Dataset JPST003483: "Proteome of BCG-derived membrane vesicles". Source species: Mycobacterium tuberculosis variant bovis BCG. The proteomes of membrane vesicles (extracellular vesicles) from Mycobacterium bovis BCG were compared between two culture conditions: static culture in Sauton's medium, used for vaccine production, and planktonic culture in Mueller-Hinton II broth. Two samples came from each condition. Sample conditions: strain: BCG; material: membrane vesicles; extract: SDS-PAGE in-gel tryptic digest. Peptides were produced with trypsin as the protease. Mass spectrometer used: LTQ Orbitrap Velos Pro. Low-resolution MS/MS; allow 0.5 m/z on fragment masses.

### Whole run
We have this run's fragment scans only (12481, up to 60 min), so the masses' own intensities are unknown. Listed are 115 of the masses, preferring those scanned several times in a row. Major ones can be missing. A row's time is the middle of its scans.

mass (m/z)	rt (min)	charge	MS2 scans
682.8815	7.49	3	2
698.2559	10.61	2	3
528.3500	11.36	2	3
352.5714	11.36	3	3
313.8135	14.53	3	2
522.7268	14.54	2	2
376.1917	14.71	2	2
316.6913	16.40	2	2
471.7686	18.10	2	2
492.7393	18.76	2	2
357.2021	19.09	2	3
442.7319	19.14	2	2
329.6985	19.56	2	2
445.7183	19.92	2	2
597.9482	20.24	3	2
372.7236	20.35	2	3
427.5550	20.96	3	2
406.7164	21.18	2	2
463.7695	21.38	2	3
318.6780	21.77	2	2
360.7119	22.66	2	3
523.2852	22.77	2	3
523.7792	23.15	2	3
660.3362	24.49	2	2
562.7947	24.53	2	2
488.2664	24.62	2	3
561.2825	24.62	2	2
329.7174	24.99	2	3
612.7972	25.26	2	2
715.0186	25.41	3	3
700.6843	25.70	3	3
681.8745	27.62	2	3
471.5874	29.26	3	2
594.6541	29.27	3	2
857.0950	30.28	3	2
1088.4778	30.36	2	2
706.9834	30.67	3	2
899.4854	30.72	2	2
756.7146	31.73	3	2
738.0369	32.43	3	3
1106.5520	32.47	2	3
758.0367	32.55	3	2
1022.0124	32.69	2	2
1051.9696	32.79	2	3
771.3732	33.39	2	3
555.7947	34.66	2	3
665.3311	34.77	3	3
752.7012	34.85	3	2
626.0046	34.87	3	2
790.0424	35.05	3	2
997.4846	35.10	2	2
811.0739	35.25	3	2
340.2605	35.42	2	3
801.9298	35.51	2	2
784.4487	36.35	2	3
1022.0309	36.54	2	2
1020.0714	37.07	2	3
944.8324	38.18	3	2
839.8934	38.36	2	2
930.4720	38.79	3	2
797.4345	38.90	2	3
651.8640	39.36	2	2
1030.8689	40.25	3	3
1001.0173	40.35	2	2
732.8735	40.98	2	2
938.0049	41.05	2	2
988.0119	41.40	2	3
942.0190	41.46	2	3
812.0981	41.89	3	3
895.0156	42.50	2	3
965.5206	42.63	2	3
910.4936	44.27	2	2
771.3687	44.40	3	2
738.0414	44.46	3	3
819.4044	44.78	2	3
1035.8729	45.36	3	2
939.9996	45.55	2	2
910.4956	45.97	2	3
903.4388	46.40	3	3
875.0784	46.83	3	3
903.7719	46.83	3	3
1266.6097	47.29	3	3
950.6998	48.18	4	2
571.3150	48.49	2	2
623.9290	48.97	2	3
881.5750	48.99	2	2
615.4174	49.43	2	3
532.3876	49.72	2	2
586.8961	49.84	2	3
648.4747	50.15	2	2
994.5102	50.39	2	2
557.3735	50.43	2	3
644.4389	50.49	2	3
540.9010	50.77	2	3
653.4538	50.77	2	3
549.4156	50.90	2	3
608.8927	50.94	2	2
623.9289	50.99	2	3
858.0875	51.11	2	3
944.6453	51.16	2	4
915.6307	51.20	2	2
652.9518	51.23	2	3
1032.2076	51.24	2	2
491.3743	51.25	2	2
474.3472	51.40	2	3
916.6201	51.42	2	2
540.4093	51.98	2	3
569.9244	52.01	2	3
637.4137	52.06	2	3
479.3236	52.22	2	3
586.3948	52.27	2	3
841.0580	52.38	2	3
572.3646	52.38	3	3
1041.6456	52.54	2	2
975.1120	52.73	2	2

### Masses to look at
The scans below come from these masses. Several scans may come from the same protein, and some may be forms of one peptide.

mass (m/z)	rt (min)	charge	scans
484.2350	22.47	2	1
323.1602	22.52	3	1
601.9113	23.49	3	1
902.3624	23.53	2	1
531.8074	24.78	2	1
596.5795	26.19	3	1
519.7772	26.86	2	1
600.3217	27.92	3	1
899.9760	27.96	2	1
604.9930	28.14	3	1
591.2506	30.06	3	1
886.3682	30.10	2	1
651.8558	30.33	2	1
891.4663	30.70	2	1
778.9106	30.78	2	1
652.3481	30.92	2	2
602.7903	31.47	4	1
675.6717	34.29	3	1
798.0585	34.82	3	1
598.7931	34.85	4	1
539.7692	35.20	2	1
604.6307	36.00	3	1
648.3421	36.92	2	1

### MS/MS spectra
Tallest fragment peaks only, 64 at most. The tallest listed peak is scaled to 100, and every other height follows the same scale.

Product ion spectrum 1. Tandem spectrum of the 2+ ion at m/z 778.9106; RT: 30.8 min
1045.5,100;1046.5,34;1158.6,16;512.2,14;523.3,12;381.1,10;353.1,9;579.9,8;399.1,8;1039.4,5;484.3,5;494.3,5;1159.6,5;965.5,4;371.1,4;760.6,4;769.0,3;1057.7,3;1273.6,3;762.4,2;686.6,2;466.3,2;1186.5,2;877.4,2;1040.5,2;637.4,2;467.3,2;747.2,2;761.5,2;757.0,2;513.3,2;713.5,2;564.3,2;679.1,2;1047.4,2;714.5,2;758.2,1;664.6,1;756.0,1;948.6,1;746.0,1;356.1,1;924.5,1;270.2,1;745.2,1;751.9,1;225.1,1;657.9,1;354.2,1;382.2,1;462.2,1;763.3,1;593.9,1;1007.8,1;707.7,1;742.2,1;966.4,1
Leading candidate: unknown

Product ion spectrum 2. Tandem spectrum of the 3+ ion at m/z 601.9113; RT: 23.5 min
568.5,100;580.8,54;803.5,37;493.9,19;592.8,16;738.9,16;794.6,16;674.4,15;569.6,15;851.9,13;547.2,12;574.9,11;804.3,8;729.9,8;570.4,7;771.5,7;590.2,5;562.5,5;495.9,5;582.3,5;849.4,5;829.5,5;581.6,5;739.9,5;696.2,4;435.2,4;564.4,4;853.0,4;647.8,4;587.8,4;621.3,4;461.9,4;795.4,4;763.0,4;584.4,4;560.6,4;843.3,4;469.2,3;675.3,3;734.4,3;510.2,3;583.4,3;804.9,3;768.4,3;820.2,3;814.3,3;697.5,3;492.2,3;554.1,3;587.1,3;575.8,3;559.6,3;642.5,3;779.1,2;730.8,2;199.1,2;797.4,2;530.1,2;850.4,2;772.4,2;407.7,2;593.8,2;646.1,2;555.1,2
Leading candidate: TPEEGYHFM[Oxidation]ADM[Oxidation]TDK
Conf.: firm, 99%
Peak labels: 510.2 = y4, 696.2 = y6 +AD, 674.4 = y11^2+, 738.9 = y12^2+ +E, 803.5 = y13^2+ +E, 851.9 = y14^2+ +P, 568.5 = y14^3+, 199.1 = b2 +TP, 814.3 = b7, 729.9 = y12-H2O^2+, 794.6 = y13-H2O^2+

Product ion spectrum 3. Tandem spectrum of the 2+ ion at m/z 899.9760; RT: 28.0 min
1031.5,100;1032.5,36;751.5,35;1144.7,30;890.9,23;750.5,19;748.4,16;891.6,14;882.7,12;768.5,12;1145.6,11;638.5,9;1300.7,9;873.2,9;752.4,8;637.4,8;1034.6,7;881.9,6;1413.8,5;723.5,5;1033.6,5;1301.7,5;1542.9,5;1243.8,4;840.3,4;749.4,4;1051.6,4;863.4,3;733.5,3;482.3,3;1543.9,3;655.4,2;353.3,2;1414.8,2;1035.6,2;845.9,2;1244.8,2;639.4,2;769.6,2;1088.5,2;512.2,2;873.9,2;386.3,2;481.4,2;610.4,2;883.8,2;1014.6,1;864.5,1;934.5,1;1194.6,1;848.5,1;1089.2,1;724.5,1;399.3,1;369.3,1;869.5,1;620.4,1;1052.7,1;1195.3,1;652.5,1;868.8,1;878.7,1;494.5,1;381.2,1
Leading candidate: QKELGVIPADC[Carbamidomethyl]QLTAR
Conf.: firm, 99%
Peak labels: 748.4 = y6, 863.4 = y7 +D, 1031.5 = y9 +PA, 1144.7 = y10 +I, 1243.8 = y11 +V, 1300.7 = y12 +G, 1413.8 = y13 +L, 1542.9 = y14 +E, 655.4 = b6, 768.5 = b7 +I, 1051.6 = b10 +PAD, 482.3 = b4-NH3, 637.4 = b6-H2O, 638.5 = b6-NH3, 750.5 = b7-H2O, 751.5 = b7-NH3, 1034.6 = b10-NH3, 890.9 = precursor-H2O^2+, 639.4 = b6-NH3 isotope, 749.4 = y6 isotope, 752.4 = b7-NH3 isotope, 769.6 = b7 isotope, 864.5 = y7 isotope, 1032.5 = y9 isotope, 1035.6 = b10-NH3 isotope, 1052.7 = b10 isotope, 1145.6 = y10 isotope, 1244.8 = y11 isotope, 1301.7 = y12 isotope, 1414.8 = y13 isotope, 1543.9 = y14 isotope

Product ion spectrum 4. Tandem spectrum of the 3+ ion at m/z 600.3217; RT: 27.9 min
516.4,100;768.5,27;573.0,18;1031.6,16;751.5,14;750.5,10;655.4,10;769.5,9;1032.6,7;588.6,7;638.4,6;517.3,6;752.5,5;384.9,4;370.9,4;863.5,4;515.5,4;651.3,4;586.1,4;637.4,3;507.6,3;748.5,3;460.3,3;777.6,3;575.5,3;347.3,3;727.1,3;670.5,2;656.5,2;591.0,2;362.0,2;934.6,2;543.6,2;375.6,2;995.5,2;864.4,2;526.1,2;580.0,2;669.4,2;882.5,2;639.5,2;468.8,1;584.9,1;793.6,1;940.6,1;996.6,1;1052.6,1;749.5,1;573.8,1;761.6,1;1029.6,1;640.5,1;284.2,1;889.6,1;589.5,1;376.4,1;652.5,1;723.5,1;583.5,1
Same neutral mass as scan 3, in a different charge state and at about the same time. The peaks in common include scan 3's b6, b7, y6, y7 and y9.
Leading candidate: QKELGVIPADC[Carbamidomethyl]QLTAR
Conf.: firm, 99%
Peak labels: 347.3 = y3 +TAR, 460.3 = y4 +L, 748.5 = y6 +C[Carbamidomethyl]Q, 863.5 = y7 +D, 1031.6 = y9 +PA, 516.4 = y9^2+, 573.0 = y10^2+ +I, 655.4 = b6, 768.5 = b7 +I, 384.9 = b7^2+, 670.5 = b12^2+, 727.1 = b13^2+ +L, 777.6 = b14^2+ +T, 637.4 = b6-H2O, 638.4 = b6-NH3, 750.5 = b7-H2O, 751.5 = b7-NH3, 639.5 = b6-NH3 isotope, 656.5 = b6 isotope, 749.5 = y6 isotope, 752.5 = b7-NH3 isotope, 769.5 = b7 isotope, 864.4 = y7 isotope, 1032.6 = y9 isotope

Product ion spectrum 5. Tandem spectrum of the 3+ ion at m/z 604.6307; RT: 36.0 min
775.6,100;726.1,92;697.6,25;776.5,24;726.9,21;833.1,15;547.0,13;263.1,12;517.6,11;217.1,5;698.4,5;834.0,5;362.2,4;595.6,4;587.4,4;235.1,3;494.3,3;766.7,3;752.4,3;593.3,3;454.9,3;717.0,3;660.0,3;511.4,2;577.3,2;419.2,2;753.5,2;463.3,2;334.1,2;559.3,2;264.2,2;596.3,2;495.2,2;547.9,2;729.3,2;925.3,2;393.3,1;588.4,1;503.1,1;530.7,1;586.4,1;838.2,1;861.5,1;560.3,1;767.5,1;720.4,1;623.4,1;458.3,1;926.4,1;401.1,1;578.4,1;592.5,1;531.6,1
Leading candidate: FDVGWDALREETFAR
Conf.: firm, 99%
Peak labels: 494.3 = y4, 752.4 = y6 +EE, 454.9 = y7^2+ +R, 547.0 = y9^2+ +AL, 697.6 = y11^2+ +WD, 726.1 = y12^2+ +G, 775.6 = y13^2+ +V, 517.6 = y13^3+, 833.1 = y14^2+ +D, 263.1 = b2 +FD, 362.2 = b3 +V, 660.0 = b11^2+, 717.0 = y12-H2O^2+, 235.1 = a2, 577.3 = a5, 753.5 = y6 isotope

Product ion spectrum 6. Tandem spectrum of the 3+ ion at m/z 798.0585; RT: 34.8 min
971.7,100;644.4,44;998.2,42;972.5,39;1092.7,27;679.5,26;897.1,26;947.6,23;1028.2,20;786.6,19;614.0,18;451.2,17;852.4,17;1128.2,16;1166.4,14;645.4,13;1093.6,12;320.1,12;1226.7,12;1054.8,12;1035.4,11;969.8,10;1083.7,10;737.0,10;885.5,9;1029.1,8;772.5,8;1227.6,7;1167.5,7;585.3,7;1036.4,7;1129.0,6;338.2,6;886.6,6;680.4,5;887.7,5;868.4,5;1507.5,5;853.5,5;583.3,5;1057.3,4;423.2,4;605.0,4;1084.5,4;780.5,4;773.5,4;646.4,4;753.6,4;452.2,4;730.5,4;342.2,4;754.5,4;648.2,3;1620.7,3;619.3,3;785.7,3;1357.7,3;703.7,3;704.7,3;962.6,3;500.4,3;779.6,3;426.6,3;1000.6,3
Leading candidate: HAEIPAWDDMPEDLKPVLC[Carbamidomethyl]R
Conf.: firm, 99%
Peak labels: 644.4 = y5, 772.5 = y6 +K, 885.5 = y7 +L, 1000.6 = y8 +D, 1226.7 = y10 +PE, 614.0 = y10^2+, 1357.7 = y11 +M, 679.5 = y11^2+, 737.0 = y12^2+ +D, 971.7 = y16^2+, 1028.2 = y17^2+ +I, 1092.7 = y18^2+ +E, 1128.2 = y19^2+ +A, 338.2 = b3 +HAE, 451.2 = b4 +I, 619.3 = b6 +PA, 1035.4 = b9 +WDD, 1166.4 = b10 +M, 1507.5 = b13 +PED, 1620.7 = b14 +L, 868.4 = y7-NH3, 605.0 = y10-H2O^2+, 1083.7 = y18-H2O^2+, 320.1 = b3-H2O, 423.2 = a4, 452.2 = b4 isotope, 645.4 = y5 isotope, 773.5 = y6 isotope, 886.6 = y7 isotope, 1036.4 = b9 isotope, 1167.5 = b10 isotope, 1227.6 = y10 isotope

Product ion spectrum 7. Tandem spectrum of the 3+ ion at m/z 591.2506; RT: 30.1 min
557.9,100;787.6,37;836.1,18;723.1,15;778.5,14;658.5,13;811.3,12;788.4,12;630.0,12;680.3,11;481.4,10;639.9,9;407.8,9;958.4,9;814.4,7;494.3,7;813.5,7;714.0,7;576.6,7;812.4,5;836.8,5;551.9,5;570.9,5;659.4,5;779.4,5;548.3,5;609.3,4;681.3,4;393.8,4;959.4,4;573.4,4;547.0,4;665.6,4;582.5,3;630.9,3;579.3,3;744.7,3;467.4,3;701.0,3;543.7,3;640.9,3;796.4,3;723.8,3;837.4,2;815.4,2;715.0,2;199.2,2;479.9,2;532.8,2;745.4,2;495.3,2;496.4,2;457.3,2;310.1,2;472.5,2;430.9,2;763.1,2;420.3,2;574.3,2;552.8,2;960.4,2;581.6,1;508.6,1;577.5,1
Compared with scan 2, the neutral mass is about 31.98 Da lighter. Shared peaks include scan 2's b2 and b7. Shifted by that mass, divided by the ion's charge: scan 2's y11^2+ to 658.5, y12^2+ to 723.1, y13^2+ to 787.6, y14^2+ to 836.1, y14^3+ to 557.9.
Leading candidate: TPEEGYHFMADMTDK
Conf.: firm, 99%
Peak labels: 494.3 = y4, 609.3 = y5 +D, 680.3 = y6 +A, 811.3 = y7 +M, 958.4 = y8 +F, 479.9 = y8^2+, 548.3 = y9^2+ +H, 630.0 = y10^2+ +Y, 658.5 = y11^2+ +G, 723.1 = y12^2+ +E, 787.6 = y13^2+ +E, 836.1 = y14^2+ +P, 557.9 = y14^3+, 199.2 = b2 +TP, 814.4 = b7, 407.8 = b7^2+, 481.4 = b8^2+ +F, 582.5 = b10^2+ +MA, 639.9 = b11^2+ +D, 813.5 = b14^2+ +MTD, 778.5 = y13-H2O^2+, 495.3 = y4 isotope, 681.3 = y6 isotope, 812.4 = y7 isotope, 815.4 = b7 isotope, 959.4 = y8 isotope

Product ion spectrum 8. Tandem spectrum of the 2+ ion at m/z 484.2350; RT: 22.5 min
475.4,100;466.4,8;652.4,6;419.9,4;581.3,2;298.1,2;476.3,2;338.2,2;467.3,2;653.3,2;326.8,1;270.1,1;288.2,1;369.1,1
Leading candidate: EWADKYR
Conf.: firm, 99%
Peak labels: 338.2 = y2 +YR, 466.4 = y3 +K, 581.3 = y4 +D, 652.4 = y5 +A, 419.9 = y6^2+ +W, 298.1 = b2-H2O, 475.4 = precursor-H2O^2+, 467.3 = y3 isotope, 653.3 = y5 isotope

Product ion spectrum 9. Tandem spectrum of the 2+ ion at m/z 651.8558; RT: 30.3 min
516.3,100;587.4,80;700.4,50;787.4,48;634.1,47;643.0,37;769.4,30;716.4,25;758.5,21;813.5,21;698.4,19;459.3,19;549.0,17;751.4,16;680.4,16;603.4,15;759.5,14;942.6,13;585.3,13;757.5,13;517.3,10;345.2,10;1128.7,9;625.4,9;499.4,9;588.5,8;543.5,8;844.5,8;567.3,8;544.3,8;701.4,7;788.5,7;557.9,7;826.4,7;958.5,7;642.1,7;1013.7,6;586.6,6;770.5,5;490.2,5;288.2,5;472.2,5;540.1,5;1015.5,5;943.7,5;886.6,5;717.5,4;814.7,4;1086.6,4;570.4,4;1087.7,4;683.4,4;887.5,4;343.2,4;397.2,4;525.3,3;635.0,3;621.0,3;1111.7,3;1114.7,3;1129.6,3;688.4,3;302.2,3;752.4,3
Leading candidate: TSTAELLAGNGLR
Conf.: firm, 99%
Peak labels: 288.2 = y2 +LR, 345.2 = y3 +G, 459.3 = y4 +N, 516.3 = y5 +G, 587.4 = y6 +A, 700.4 = y7 +L, 813.5 = y8 +L, 942.6 = y9 +E, 1013.7 = y10 +A, 1114.7 = y11 +T, 557.9 = y11^2+, 490.2 = b5, 603.4 = b6 +L, 716.4 = b7 +L, 787.4 = b8 +A, 844.5 = b9 +G, 958.5 = b10 +N, 1015.5 = b11 +G, 1128.7 = b12 +L, 499.4 = y5-NH3, 570.4 = y6-NH3, 683.4 = y7-NH3, 549.0 = y11-H2O^2+, 343.2 = b4-H2O, 472.2 = b5-H2O, 585.3 = b6-H2O, 698.4 = b7-H2O, 769.4 = b8-H2O, 826.4 = b9-H2O, 1111.7 = b12-NH3, 688.4 = a7, 643.0 = precursor-H2O^2+, 517.3 = y5 isotope, 588.5 = y6 isotope, 701.4 = y7 isotope, 717.5 = b7 isotope, 770.5 = b8-H2O isotope, 788.5 = b8 isotope, 814.7 = y8 isotope, 943.7 = y9 isotope, 1129.6 = b12 isotope

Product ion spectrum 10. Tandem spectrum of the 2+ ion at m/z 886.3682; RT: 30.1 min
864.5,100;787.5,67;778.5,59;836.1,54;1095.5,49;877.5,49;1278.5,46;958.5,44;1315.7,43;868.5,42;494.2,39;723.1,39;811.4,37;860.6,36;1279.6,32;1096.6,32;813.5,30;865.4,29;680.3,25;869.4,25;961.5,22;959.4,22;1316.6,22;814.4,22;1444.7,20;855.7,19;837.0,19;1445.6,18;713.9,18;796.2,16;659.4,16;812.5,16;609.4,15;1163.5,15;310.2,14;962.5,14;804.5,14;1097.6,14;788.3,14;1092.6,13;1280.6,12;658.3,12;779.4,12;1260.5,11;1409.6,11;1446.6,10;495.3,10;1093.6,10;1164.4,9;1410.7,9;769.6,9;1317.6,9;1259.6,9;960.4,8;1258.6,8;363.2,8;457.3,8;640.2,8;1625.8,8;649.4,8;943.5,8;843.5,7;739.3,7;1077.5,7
Same neutral mass as scan 7, at another charge and at about the same time. The peaks in common include scan 7's y5, y6, y7, y8, y11^2+, y12^2+, y13^2+ and y14^2+.
Leading candidate: TPEEGYHFMADMTDK
Conf.: firm, 99%
Peak labels: 363.2 = y3 +TDK, 494.2 = y4 +M, 609.4 = y5 +D, 680.3 = y6 +A, 811.4 = y7 +M, 958.5 = y8 +F, 1095.5 = y9 +H, 1258.6 = y10 +Y, 1315.7 = y11 +G, 658.3 = y11^2+, 1444.7 = y12 +E, 723.1 = y12^2+, 787.5 = y13^2+ +E, 836.1 = y14^2+ +P, 457.3 = b4, 814.4 = b7 +GYH, 961.5 = b8 +F, 1092.6 = b9 +M, 1163.5 = b10 +A, 1278.5 = b11 +D, 1409.6 = b12 +M, 1625.8 = b14 +TD, 813.5 = b14^2+, 1077.5 = y9-H2O, 713.9 = y12-H2O^2+, 778.5 = y13-H2O^2+, 310.2 = b3-H2O, 659.4 = b6-H2O, 943.5 = b8-H2O, 1260.5 = b11-H2O, 649.4 = a6, 877.5 = precursor-H2O^2+, 495.3 = y4 isotope, 812.5 = y7 isotope, 959.4 = y8 isotope, 962.5 = b8 isotope, 1093.6 = b9 isotope, 1096.6 = y9 isotope, 1164.4 = b10 isotope, 1279.6 = b11 isotope, 1316.6 = y11 isotope, 1410.7 = b12 isotope, 1445.6 = y12 isotope

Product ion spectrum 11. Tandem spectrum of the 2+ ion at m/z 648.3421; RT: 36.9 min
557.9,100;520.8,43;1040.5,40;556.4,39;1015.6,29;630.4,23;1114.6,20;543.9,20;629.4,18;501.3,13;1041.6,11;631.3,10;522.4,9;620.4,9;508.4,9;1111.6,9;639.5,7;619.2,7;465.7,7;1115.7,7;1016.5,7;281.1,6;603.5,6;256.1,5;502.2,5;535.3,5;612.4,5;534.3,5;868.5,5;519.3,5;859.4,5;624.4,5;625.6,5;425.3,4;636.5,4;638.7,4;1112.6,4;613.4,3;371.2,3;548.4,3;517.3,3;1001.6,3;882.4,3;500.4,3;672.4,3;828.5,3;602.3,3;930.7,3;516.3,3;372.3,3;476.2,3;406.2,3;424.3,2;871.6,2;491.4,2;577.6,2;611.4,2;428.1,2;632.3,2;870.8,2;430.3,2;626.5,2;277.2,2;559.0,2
Leading candidate: ALAPDRPFFVY
Conf.: firm, 99%
Peak labels: 281.1 = y2 +VY, 428.1 = y3 +F, 672.4 = y5 +PF, 828.5 = y6 +R, 1040.5 = y8 +PD, 520.8 = y8^2+, 1111.6 = y9 +A, 556.4 = y9^2+, 256.1 = b3 +ALA, 624.4 = b6 +PDR, 868.5 = b8 +PF, 1015.6 = b9 +F, 508.4 = b9^2+, 1114.6 = b10 +V, 557.9 = b10^2+, 1016.5 = b9 isotope, 1041.6 = y8 isotope, 1112.6 = y9 isotope, 1115.7 = b10 isotope

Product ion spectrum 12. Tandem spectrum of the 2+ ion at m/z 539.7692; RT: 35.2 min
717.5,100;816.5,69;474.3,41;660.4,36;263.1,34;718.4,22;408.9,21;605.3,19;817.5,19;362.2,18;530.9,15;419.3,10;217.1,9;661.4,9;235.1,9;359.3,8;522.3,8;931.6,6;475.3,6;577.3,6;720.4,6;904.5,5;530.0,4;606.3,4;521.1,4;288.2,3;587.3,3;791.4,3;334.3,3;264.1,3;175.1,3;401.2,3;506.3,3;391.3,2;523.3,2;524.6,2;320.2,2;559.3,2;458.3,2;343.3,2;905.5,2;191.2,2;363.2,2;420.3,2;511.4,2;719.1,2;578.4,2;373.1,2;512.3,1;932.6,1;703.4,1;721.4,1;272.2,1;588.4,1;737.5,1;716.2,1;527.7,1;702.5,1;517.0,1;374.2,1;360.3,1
Relative to scan 5, the neutral mass is about 733.35 Da lighter. Shared peaks include that scan's b2 and b3. Moved by the same mass, divided by the ion's charge: that scan's y13^2+ to 408.9 (y7^2+ here).
Leading candidate: FDVGWDALR
Conf.: firm, 99%
Peak labels: 175.1 = y1 +R, 288.2 = y2 +L, 359.3 = y3 +A, 474.3 = y4 +D, 660.4 = y5 +W, 717.5 = y6 +G, 816.5 = y7 +V, 408.9 = y7^2+, 931.6 = y8 +D, 263.1 = b2 +FD, 362.2 = b3 +V, 419.3 = b4 +G, 605.3 = b5 +W, 720.4 = b6 +D, 791.4 = b7 +A, 904.5 = b8 +L, 401.2 = b4-H2O, 587.3 = b5-H2O, 235.1 = a2, 334.3 = a3, 391.3 = a4, 577.3 = a5, 530.9 = precursor-H2O^2+, 360.3 = y3 isotope, 363.2 = b3 isotope, 420.3 = b4 isotope, 475.3 = y4 isotope, 588.4 = b5-H2O isotope, 606.3 = b5 isotope, 661.4 = y5 isotope, 718.4 = y6 isotope, 721.4 = b6 isotope, 817.5 = y7 isotope, 905.5 = b8 isotope, 932.6 = y8 isotope

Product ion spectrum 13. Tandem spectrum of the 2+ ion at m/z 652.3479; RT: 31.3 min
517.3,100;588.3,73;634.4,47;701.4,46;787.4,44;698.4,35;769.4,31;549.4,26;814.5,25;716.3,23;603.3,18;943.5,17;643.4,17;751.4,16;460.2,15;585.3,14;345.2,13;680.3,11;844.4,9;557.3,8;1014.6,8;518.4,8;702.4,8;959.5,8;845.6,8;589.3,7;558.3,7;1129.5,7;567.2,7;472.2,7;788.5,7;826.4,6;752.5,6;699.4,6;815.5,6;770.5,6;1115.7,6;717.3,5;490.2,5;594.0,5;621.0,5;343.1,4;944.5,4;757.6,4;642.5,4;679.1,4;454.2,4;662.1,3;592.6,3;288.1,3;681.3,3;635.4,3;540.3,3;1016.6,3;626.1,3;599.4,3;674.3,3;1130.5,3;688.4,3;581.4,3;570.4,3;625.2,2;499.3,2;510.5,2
Against scan 9, the neutral mass is about 0.98 Da heavier. Shared peaks include that scan's b5, b6, b7, b8, b9, y2 and y3.
Leading candidate: TSTAELLAGN[Deamidated]GLR
Conf.: firm, 99%
Peak labels: 288.1 = y2 +LR, 345.2 = y3 +G, 460.2 = y4 +N[Deamidated], 517.3 = y5 +G, 588.3 = y6 +A, 701.4 = y7 +L, 814.5 = y8 +L, 943.5 = y9 +E, 1014.6 = y10 +A, 1115.7 = y11 +T, 490.2 = b5, 603.3 = b6 +L, 716.3 = b7 +L, 787.4 = b8 +A, 844.4 = b9 +G, 959.5 = b10 +N[Deamidated], 1016.6 = b11 +G, 1129.5 = b12 +L, 549.4 = y11-H2O^2+, 343.1 = b4-H2O, 472.2 = b5-H2O, 585.3 = b6-H2O, 698.4 = b7-H2O, 769.4 = b8-H2O, 826.4 = b9-H2O, 688.4 = a7, 643.4 = precursor-H2O^2+, 518.4 = y5 isotope, 589.3 = y6 isotope, 699.4 = b7-H2O isotope, 702.4 = y7 isotope, 717.3 = b7 isotope, 770.5 = b8-H2O isotope, 788.5 = b8 isotope, 815.5 = y8 isotope, 944.5 = y9 isotope, 1130.5 = b12 isotope

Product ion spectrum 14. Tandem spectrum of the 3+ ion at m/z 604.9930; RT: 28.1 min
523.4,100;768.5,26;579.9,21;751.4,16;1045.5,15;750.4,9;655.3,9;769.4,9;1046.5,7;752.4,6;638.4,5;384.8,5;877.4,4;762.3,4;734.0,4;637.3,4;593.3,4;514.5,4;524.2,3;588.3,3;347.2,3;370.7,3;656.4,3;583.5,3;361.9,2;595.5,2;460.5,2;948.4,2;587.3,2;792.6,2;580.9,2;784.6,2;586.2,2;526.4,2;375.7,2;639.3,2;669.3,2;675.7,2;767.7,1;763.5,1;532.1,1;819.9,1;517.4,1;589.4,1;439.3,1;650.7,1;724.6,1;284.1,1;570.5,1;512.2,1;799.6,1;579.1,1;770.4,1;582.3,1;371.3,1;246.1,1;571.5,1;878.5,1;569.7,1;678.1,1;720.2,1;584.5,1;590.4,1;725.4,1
Compared with scan 4, this peptide measures about 14.01 Da heavier. The peaks in common include that scan's b6, b7, b7^2+ and y3. Moved by the same mass, divided by the ion's charge: scan 4's b13^2+ to 734.0, y6 to 762.3, y7 to 877.4, y9 to 1045.5, y9^2+ to 523.4.
Leading candidate: QKELGVIPADC[Propionamide]QLTAR
Conf.: good, 90%
Peak labels: 347.2 = y3 +TAR, 588.3 = y5 +QL, 762.3 = y6 +C[Propionamide], 877.4 = y7 +D, 948.4 = y8 +A, 1045.5 = y9 +P, 523.4 = y9^2+, 579.9 = y10^2+ +I, 655.3 = b6, 768.5 = b7 +I, 384.8 = b7^2+, 734.0 = b13^2+, 637.3 = b6-H2O, 638.4 = b6-NH3, 750.4 = b7-H2O, 751.4 = b7-NH3, 589.4 = y5 isotope, 639.3 = b6-NH3 isotope, 656.4 = b6 isotope, 752.4 = b7-NH3 isotope, 763.5 = y6 isotope, 769.4 = b7 isotope, 878.5 = y7 isotope, 1046.5 = y9 isotope

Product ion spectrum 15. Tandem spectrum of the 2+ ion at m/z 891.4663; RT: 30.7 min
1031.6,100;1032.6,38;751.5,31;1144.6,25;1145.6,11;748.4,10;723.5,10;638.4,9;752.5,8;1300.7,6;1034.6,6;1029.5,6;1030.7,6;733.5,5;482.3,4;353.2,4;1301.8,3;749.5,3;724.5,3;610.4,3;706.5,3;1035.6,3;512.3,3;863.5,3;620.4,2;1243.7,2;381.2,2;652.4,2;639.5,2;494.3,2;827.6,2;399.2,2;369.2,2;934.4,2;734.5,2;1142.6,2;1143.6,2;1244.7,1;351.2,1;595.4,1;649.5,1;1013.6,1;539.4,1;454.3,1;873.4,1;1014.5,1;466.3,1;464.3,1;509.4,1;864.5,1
Relative to scan 3, the neutral mass is about 17.02 Da lighter. Shared peaks include that scan's y6, y7, y9, y10, y11 and y12. Shifted by that mass: scan 3's b6 to 638.4, b7 to 751.5, b10 to 1034.6.
Leading candidate: [Gln->pyro-Glu]-QKELGVIPADC[Carbamidomethyl]QLTAR
Conf.: firm, 99%
Peak labels: 748.4 = y6, 863.5 = y7 +D, 1031.6 = y9 +PA, 1144.6 = y10 +I, 1243.7 = y11 +V, 1300.7 = y12 +G, 482.3 = b4, 638.4 = b6 +GV, 751.5 = b7 +I, 1034.6 = b10 +PAD, 464.3 = b4-H2O, 620.4 = b6-H2O, 733.5 = b7-H2O, 610.4 = a6, 723.5 = a7, 639.5 = b6 isotope, 749.5 = y6 isotope, 752.5 = b7 isotope, 864.5 = y7 isotope, 1032.6 = y9 isotope, 1035.6 = b10 isotope, 1145.6 = y10 isotope, 1244.7 = y11 isotope, 1301.8 = y12 isotope

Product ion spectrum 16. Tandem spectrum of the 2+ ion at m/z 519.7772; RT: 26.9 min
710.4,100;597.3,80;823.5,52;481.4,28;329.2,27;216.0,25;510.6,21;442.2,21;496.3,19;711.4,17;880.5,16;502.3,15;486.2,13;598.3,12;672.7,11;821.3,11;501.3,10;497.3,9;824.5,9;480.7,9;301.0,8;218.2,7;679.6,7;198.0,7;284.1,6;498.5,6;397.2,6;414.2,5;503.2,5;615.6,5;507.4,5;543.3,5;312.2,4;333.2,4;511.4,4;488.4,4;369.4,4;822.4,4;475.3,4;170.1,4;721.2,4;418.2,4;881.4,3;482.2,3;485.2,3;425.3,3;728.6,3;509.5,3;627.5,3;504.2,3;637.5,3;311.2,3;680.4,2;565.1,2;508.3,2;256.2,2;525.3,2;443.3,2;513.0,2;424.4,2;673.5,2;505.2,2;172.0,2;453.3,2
Leading candidate: [Carbamidomethyl]-TGLITYDAK
Conf.: fair, 70%
Close rivals: something else (speculative, 30%)
Peak labels: 218.2 = y2 +AK, 333.2 = y3 +D, 496.3 = y4 +Y, 597.3 = y5 +T, 710.4 = y6 +I, 823.5 = y7 +L, 880.5 = y8 +G, 216.0 = b2 +[Carbamidomethyl]-TG, 329.2 = b3 +L, 442.2 = b4 +I, 543.3 = b5 +T, 821.3 = b7 +YD, 198.0 = b2-H2O, 311.2 = b3-H2O, 525.3 = b5-H2O, 414.2 = a4, 510.6 = precursor-H2O^2+, 443.3 = b4 isotope, 598.3 = y5 isotope, 711.4 = y6 isotope, 822.4 = b7 isotope, 824.5 = y7 isotope, 881.4 = y8 isotope

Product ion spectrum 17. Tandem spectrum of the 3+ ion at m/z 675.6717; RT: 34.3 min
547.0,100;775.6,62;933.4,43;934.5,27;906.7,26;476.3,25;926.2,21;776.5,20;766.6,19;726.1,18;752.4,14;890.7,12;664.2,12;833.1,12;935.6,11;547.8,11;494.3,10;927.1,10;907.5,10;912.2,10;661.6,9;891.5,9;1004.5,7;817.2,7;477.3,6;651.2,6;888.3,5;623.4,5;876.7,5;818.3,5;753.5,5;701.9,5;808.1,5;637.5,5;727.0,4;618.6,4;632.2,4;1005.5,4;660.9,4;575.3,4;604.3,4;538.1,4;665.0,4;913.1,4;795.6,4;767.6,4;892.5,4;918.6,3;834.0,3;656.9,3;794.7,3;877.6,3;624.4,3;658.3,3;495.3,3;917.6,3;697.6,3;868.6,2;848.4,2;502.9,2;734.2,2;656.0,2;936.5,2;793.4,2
Against scan 5, the neutral mass is about 213.12 Da heavier. Shared peaks include scan 5's y4, y6, y9^2+, y12^2+, y13^2+ and y14^2+. Shifted by that mass: scan 5's b2 to 476.3 (b4 here), b3 to 575.3 (b5 here).
Leading candidate: GRFDVGWDALREETFAR
Conf.: firm, 99%
Peak labels: 494.3 = y4, 752.4 = y6 +EE, 547.0 = y9^2+ +ALR, 726.1 = y12^2+ +GWD, 775.6 = y13^2+ +V, 833.1 = y14^2+ +D, 906.7 = y15^2+ +F, 476.3 = b4, 575.3 = b5 +V, 933.4 = b8 +GWD, 1004.5 = b9 +A, 701.9 = b12^2+ +LRE, 890.7 = b15^2+ +ETF, 926.2 = b16^2+ +A, 766.6 = b13^2+ or y13-H2O^2+, 495.3 = y4 isotope, 753.5 = y6 isotope, 934.5 = b8 isotope, 1005.5 = b9 isotope

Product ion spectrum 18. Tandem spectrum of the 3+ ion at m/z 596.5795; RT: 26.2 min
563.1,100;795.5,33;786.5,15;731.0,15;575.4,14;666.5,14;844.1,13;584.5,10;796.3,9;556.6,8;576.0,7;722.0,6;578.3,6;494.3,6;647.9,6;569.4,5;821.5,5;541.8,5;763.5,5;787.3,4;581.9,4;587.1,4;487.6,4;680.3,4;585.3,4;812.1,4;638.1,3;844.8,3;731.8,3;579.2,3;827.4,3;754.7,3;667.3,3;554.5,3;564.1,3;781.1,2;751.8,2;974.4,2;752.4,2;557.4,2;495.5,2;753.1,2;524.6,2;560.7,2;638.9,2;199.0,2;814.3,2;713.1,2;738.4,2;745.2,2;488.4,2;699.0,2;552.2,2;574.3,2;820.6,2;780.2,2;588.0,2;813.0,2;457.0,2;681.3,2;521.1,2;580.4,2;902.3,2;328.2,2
Against scan 2, this peptide measures about 16.00 Da lighter. Shifted by that mass, divided by the ion's charge: that scan's y4 to 494.3, y6 to 680.3, y11^2+ to 666.5, y12^2+ to 731.0, y13^2+ to 795.5.
Leading candidate: TPEEGYHFM[Oxidation]ADMTDK
Conf.: firm, 99%
Peak labels: 494.3 = y4, 680.3 = y6 +AD, 827.4 = y7 +M[Oxidation], 974.4 = y8 +F, 638.1 = y10^2+ +YH, 666.5 = y11^2+ +G, 731.0 = y12^2+ +E, 795.5 = y13^2+ +E, 844.1 = y14^2+ +P, 563.1 = y14^3+, 647.9 = b11^2+, 821.5 = b14^2+ +MTD, 786.5 = y13-H2O^2+, 681.3 = y6 isotope

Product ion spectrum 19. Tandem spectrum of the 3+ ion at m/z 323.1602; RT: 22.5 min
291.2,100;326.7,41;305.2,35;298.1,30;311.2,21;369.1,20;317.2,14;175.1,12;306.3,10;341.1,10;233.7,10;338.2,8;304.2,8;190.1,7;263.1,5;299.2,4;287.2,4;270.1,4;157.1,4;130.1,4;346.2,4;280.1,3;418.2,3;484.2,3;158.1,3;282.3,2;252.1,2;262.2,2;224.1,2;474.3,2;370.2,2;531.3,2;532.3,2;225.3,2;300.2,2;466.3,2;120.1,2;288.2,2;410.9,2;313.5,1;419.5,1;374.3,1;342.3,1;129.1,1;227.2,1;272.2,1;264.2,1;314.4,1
Leading candidate: EWADKYR
Conf.: firm, 99%
Peak labels: 175.1 = y1 +R, 338.2 = y2 +Y, 233.7 = y3^2+ +K, 291.2 = y4^2+ +D, 326.7 = y5^2+ +A, 157.1 = y1-H2O, 298.1 = b2-H2O, 369.1 = b3-H2O, 317.2 = precursor-H2O^3+, 370.2 = b3-H2O isotope

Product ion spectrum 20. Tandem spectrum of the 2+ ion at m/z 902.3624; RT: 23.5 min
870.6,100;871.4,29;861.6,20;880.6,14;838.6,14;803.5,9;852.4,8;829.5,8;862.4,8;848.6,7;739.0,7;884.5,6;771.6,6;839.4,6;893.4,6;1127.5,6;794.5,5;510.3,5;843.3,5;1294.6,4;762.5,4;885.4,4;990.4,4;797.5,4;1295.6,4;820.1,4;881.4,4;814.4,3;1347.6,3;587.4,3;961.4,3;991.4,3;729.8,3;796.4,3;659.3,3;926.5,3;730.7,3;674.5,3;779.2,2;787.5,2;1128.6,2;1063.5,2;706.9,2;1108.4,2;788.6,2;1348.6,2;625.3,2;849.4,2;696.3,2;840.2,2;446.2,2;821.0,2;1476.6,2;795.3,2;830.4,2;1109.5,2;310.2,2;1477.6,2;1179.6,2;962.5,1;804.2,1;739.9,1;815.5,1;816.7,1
The same neutral mass as scan 2, in a different charge state and at about the same time. Recurring here: scan 2's b7, y4, y6, y12^2+ and y13^2+.
Leading candidate: TPEEGYHFM[Oxidation]ADM[Oxidation]TDK
Conf.: firm, 99%
Peak labels: 510.3 = y4, 625.3 = y5 +D, 696.3 = y6 +A, 843.3 = y7 +M[Oxidation], 990.4 = y8 +F, 1127.5 = y9 +H, 1347.6 = y11 +GY, 739.0 = y12^2+ +E, 803.5 = y13^2+ +E, 814.4 = b7, 961.4 = b8 +F, 1108.4 = b9 +M[Oxidation], 1294.6 = b11 +AD, 310.2 = b3-H2O, 659.3 = b6-H2O, 796.4 = b7-H2O, 893.4 = precursor-H2O^2+, 815.5 = b7 isotope, 962.5 = b8 isotope, 991.4 = y8 isotope, 1128.6 = y9 isotope, 1295.6 = b11 isotope, 1348.6 = y11 isotope

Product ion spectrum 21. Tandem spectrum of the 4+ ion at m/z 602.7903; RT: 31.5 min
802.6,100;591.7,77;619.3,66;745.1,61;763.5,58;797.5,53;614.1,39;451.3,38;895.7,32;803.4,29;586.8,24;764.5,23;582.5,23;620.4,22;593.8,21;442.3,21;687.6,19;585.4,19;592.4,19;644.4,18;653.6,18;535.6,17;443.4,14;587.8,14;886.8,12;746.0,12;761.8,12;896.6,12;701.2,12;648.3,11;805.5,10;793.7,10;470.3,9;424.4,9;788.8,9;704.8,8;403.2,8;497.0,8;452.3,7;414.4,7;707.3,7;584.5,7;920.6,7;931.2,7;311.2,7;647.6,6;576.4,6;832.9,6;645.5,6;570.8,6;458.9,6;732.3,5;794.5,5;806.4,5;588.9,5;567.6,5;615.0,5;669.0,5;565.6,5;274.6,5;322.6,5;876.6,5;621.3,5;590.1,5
Relative to scan 6, the neutral mass is about 15.98 Da heavier. Recurring here: scan 6's b4, b6, y5 and y10^2+. Moved by the same mass, divided by the ion's charge: scan 6's y11^2+ to 687.6, y12^2+ to 745.1.
Leading candidate: HAEIPAWDDM[Oxidation]PEDLKPVLC[Carbamidomethyl]R
Conf.: firm, 99%
Peak labels: 644.4 = y5, 614.1 = y10^2+, 687.6 = y11^2+ +M[Oxidation], 745.1 = y12^2+ +D, 802.6 = y13^2+ +D, 535.6 = y13^3+, 895.7 = y14^2+ +W, 653.6 = y16^3+ +PA, 451.3 = b4, 619.3 = b6 +PA, 805.5 = b7 +W, 403.2 = b7^2+, 920.6 = b8 +D, 591.7 = b10^2+ +DM[Oxidation], 704.8 = b12^2+ +PE, 452.3 = b4 isotope, 620.4 = b6 isotope, 645.5 = y5 isotope, 806.4 = b7 isotope

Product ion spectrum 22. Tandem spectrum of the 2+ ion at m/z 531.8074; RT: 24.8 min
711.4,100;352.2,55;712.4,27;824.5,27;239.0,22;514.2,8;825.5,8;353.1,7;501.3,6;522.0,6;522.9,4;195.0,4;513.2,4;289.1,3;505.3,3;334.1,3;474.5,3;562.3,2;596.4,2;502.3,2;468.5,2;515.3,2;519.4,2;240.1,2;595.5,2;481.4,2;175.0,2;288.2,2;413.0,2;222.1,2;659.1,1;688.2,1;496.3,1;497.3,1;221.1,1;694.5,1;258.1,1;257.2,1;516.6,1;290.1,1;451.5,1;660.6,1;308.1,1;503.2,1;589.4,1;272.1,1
Leading candidate: THLPIPSAAR
Conf.: firm, 99%
Peak labels: 501.3 = y5, 711.4 = y7 +PI, 824.5 = y8 +L, 239.0 = b2 +TH, 352.2 = b3 +L, 562.3 = b5 +PI, 596.4 = y6-H2O, 334.1 = b3-H2O, 353.1 = b3 isotope, 502.3 = y5 isotope, 712.4 = y7 isotope, 825.5 = y8 isotope

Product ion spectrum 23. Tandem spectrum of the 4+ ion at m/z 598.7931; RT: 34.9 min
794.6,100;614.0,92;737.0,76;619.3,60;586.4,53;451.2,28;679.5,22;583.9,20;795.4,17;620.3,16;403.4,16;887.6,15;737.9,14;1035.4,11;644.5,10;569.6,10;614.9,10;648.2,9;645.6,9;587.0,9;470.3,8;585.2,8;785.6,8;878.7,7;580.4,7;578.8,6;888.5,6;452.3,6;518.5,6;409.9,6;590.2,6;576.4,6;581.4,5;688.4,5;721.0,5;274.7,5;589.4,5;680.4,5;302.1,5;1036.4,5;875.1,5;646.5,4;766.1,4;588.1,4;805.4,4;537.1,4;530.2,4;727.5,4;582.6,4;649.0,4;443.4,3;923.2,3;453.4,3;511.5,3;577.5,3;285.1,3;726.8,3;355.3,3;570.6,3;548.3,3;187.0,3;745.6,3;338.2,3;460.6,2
Same neutral mass as scan 6, in a different charge state and at about the same time. Shared peaks include that scan's b3, b4, b6, b9, y5, y10^2+, y11^2+ and y12^2+.
Leading candidate: HAEIPAWDDMPEDLKPVLC[Carbamidomethyl]R
Conf.: firm, 99%
Peak labels: 644.5 = y5, 614.0 = y10^2+, 679.5 = y11^2+ +M, 737.0 = y12^2+ +D, 794.6 = y13^2+ +D, 887.6 = y14^2+ +W, 648.2 = y16^3+ +PA, 338.2 = b3 +HAE, 451.2 = b4 +I, 548.3 = b5 +P, 619.3 = b6 +A, 805.4 = b7 +W, 403.4 = b7^2+, 1035.4 = b9 +DD, 875.1 = b15^2+, 583.9 = b10^2+ or b15^3+, 452.3 = b4 isotope, 620.3 = b6 isotope, 1036.4 = b9 isotope

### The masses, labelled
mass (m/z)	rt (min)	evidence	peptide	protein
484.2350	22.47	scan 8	EWADKYR	atsD
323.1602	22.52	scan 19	EWADKYR	atsD
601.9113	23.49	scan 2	TPEEGYHFM[Oxidation]ADM[Oxidation]TDK	atsD
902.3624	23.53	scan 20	TPEEGYHFM[Oxidation]ADM[Oxidation]TDK	atsD
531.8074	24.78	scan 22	THLPIPSAAR	atsD
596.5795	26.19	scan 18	TPEEGYHFM[Oxidation]ADMTDK	atsD
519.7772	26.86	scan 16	[Carbamidomethyl]-TGLITYDAK (uncertain)	atsD, if the peptide is right
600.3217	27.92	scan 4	QKELGVIPADC[Carbamidomethyl]QLTAR	atsD
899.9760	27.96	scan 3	QKELGVIPADC[Carbamidomethyl]QLTAR	atsD
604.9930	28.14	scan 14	QKELGVIPADC[Propionamide]QLTAR	atsD
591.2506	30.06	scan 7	TPEEGYHFMADMTDK	atsD
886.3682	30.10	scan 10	TPEEGYHFMADMTDK	atsD
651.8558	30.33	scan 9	TSTAELLAGNGLR	atsD
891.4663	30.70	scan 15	[Gln->pyro-Glu]-QKELGVIPADC[Carbamidomethyl]QLTAR	atsD
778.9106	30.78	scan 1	no label	-
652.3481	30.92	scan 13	TSTAELLAGN[Deamidated]GLR	atsD
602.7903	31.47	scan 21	HAEIPAWDDM[Oxidation]PEDLKPVLC[Carbamidomethyl]R	atsD
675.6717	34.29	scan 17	GRFDVGWDALREETFAR	atsD
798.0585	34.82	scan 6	HAEIPAWDDMPEDLKPVLC[Carbamidomethyl]R	atsD
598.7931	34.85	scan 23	HAEIPAWDDMPEDLKPVLC[Carbamidomethyl]R	atsD
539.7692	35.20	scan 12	FDVGWDALR	atsD
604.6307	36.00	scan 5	FDVGWDALREETFAR	atsD
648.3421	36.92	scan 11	ALAPDRPFFVY	atsD

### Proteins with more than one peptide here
- Scans 2, 3, 4, 5, 6, 7, 8, 9, 10, 11, 12, 13, 14, 15, 17, 18, 19, 20, 21, 22 and 23: 10 peptides of Possible arylsulfatase AtsD (Aryl-sulfate sulphohydrolase) (Arylsulphatase) (atsD, I6XVW9). These scans cover residues 6-15, 67-79, 202-216, 226-236 and 251-310 of its 787 residues. Scan 16 may belong here too.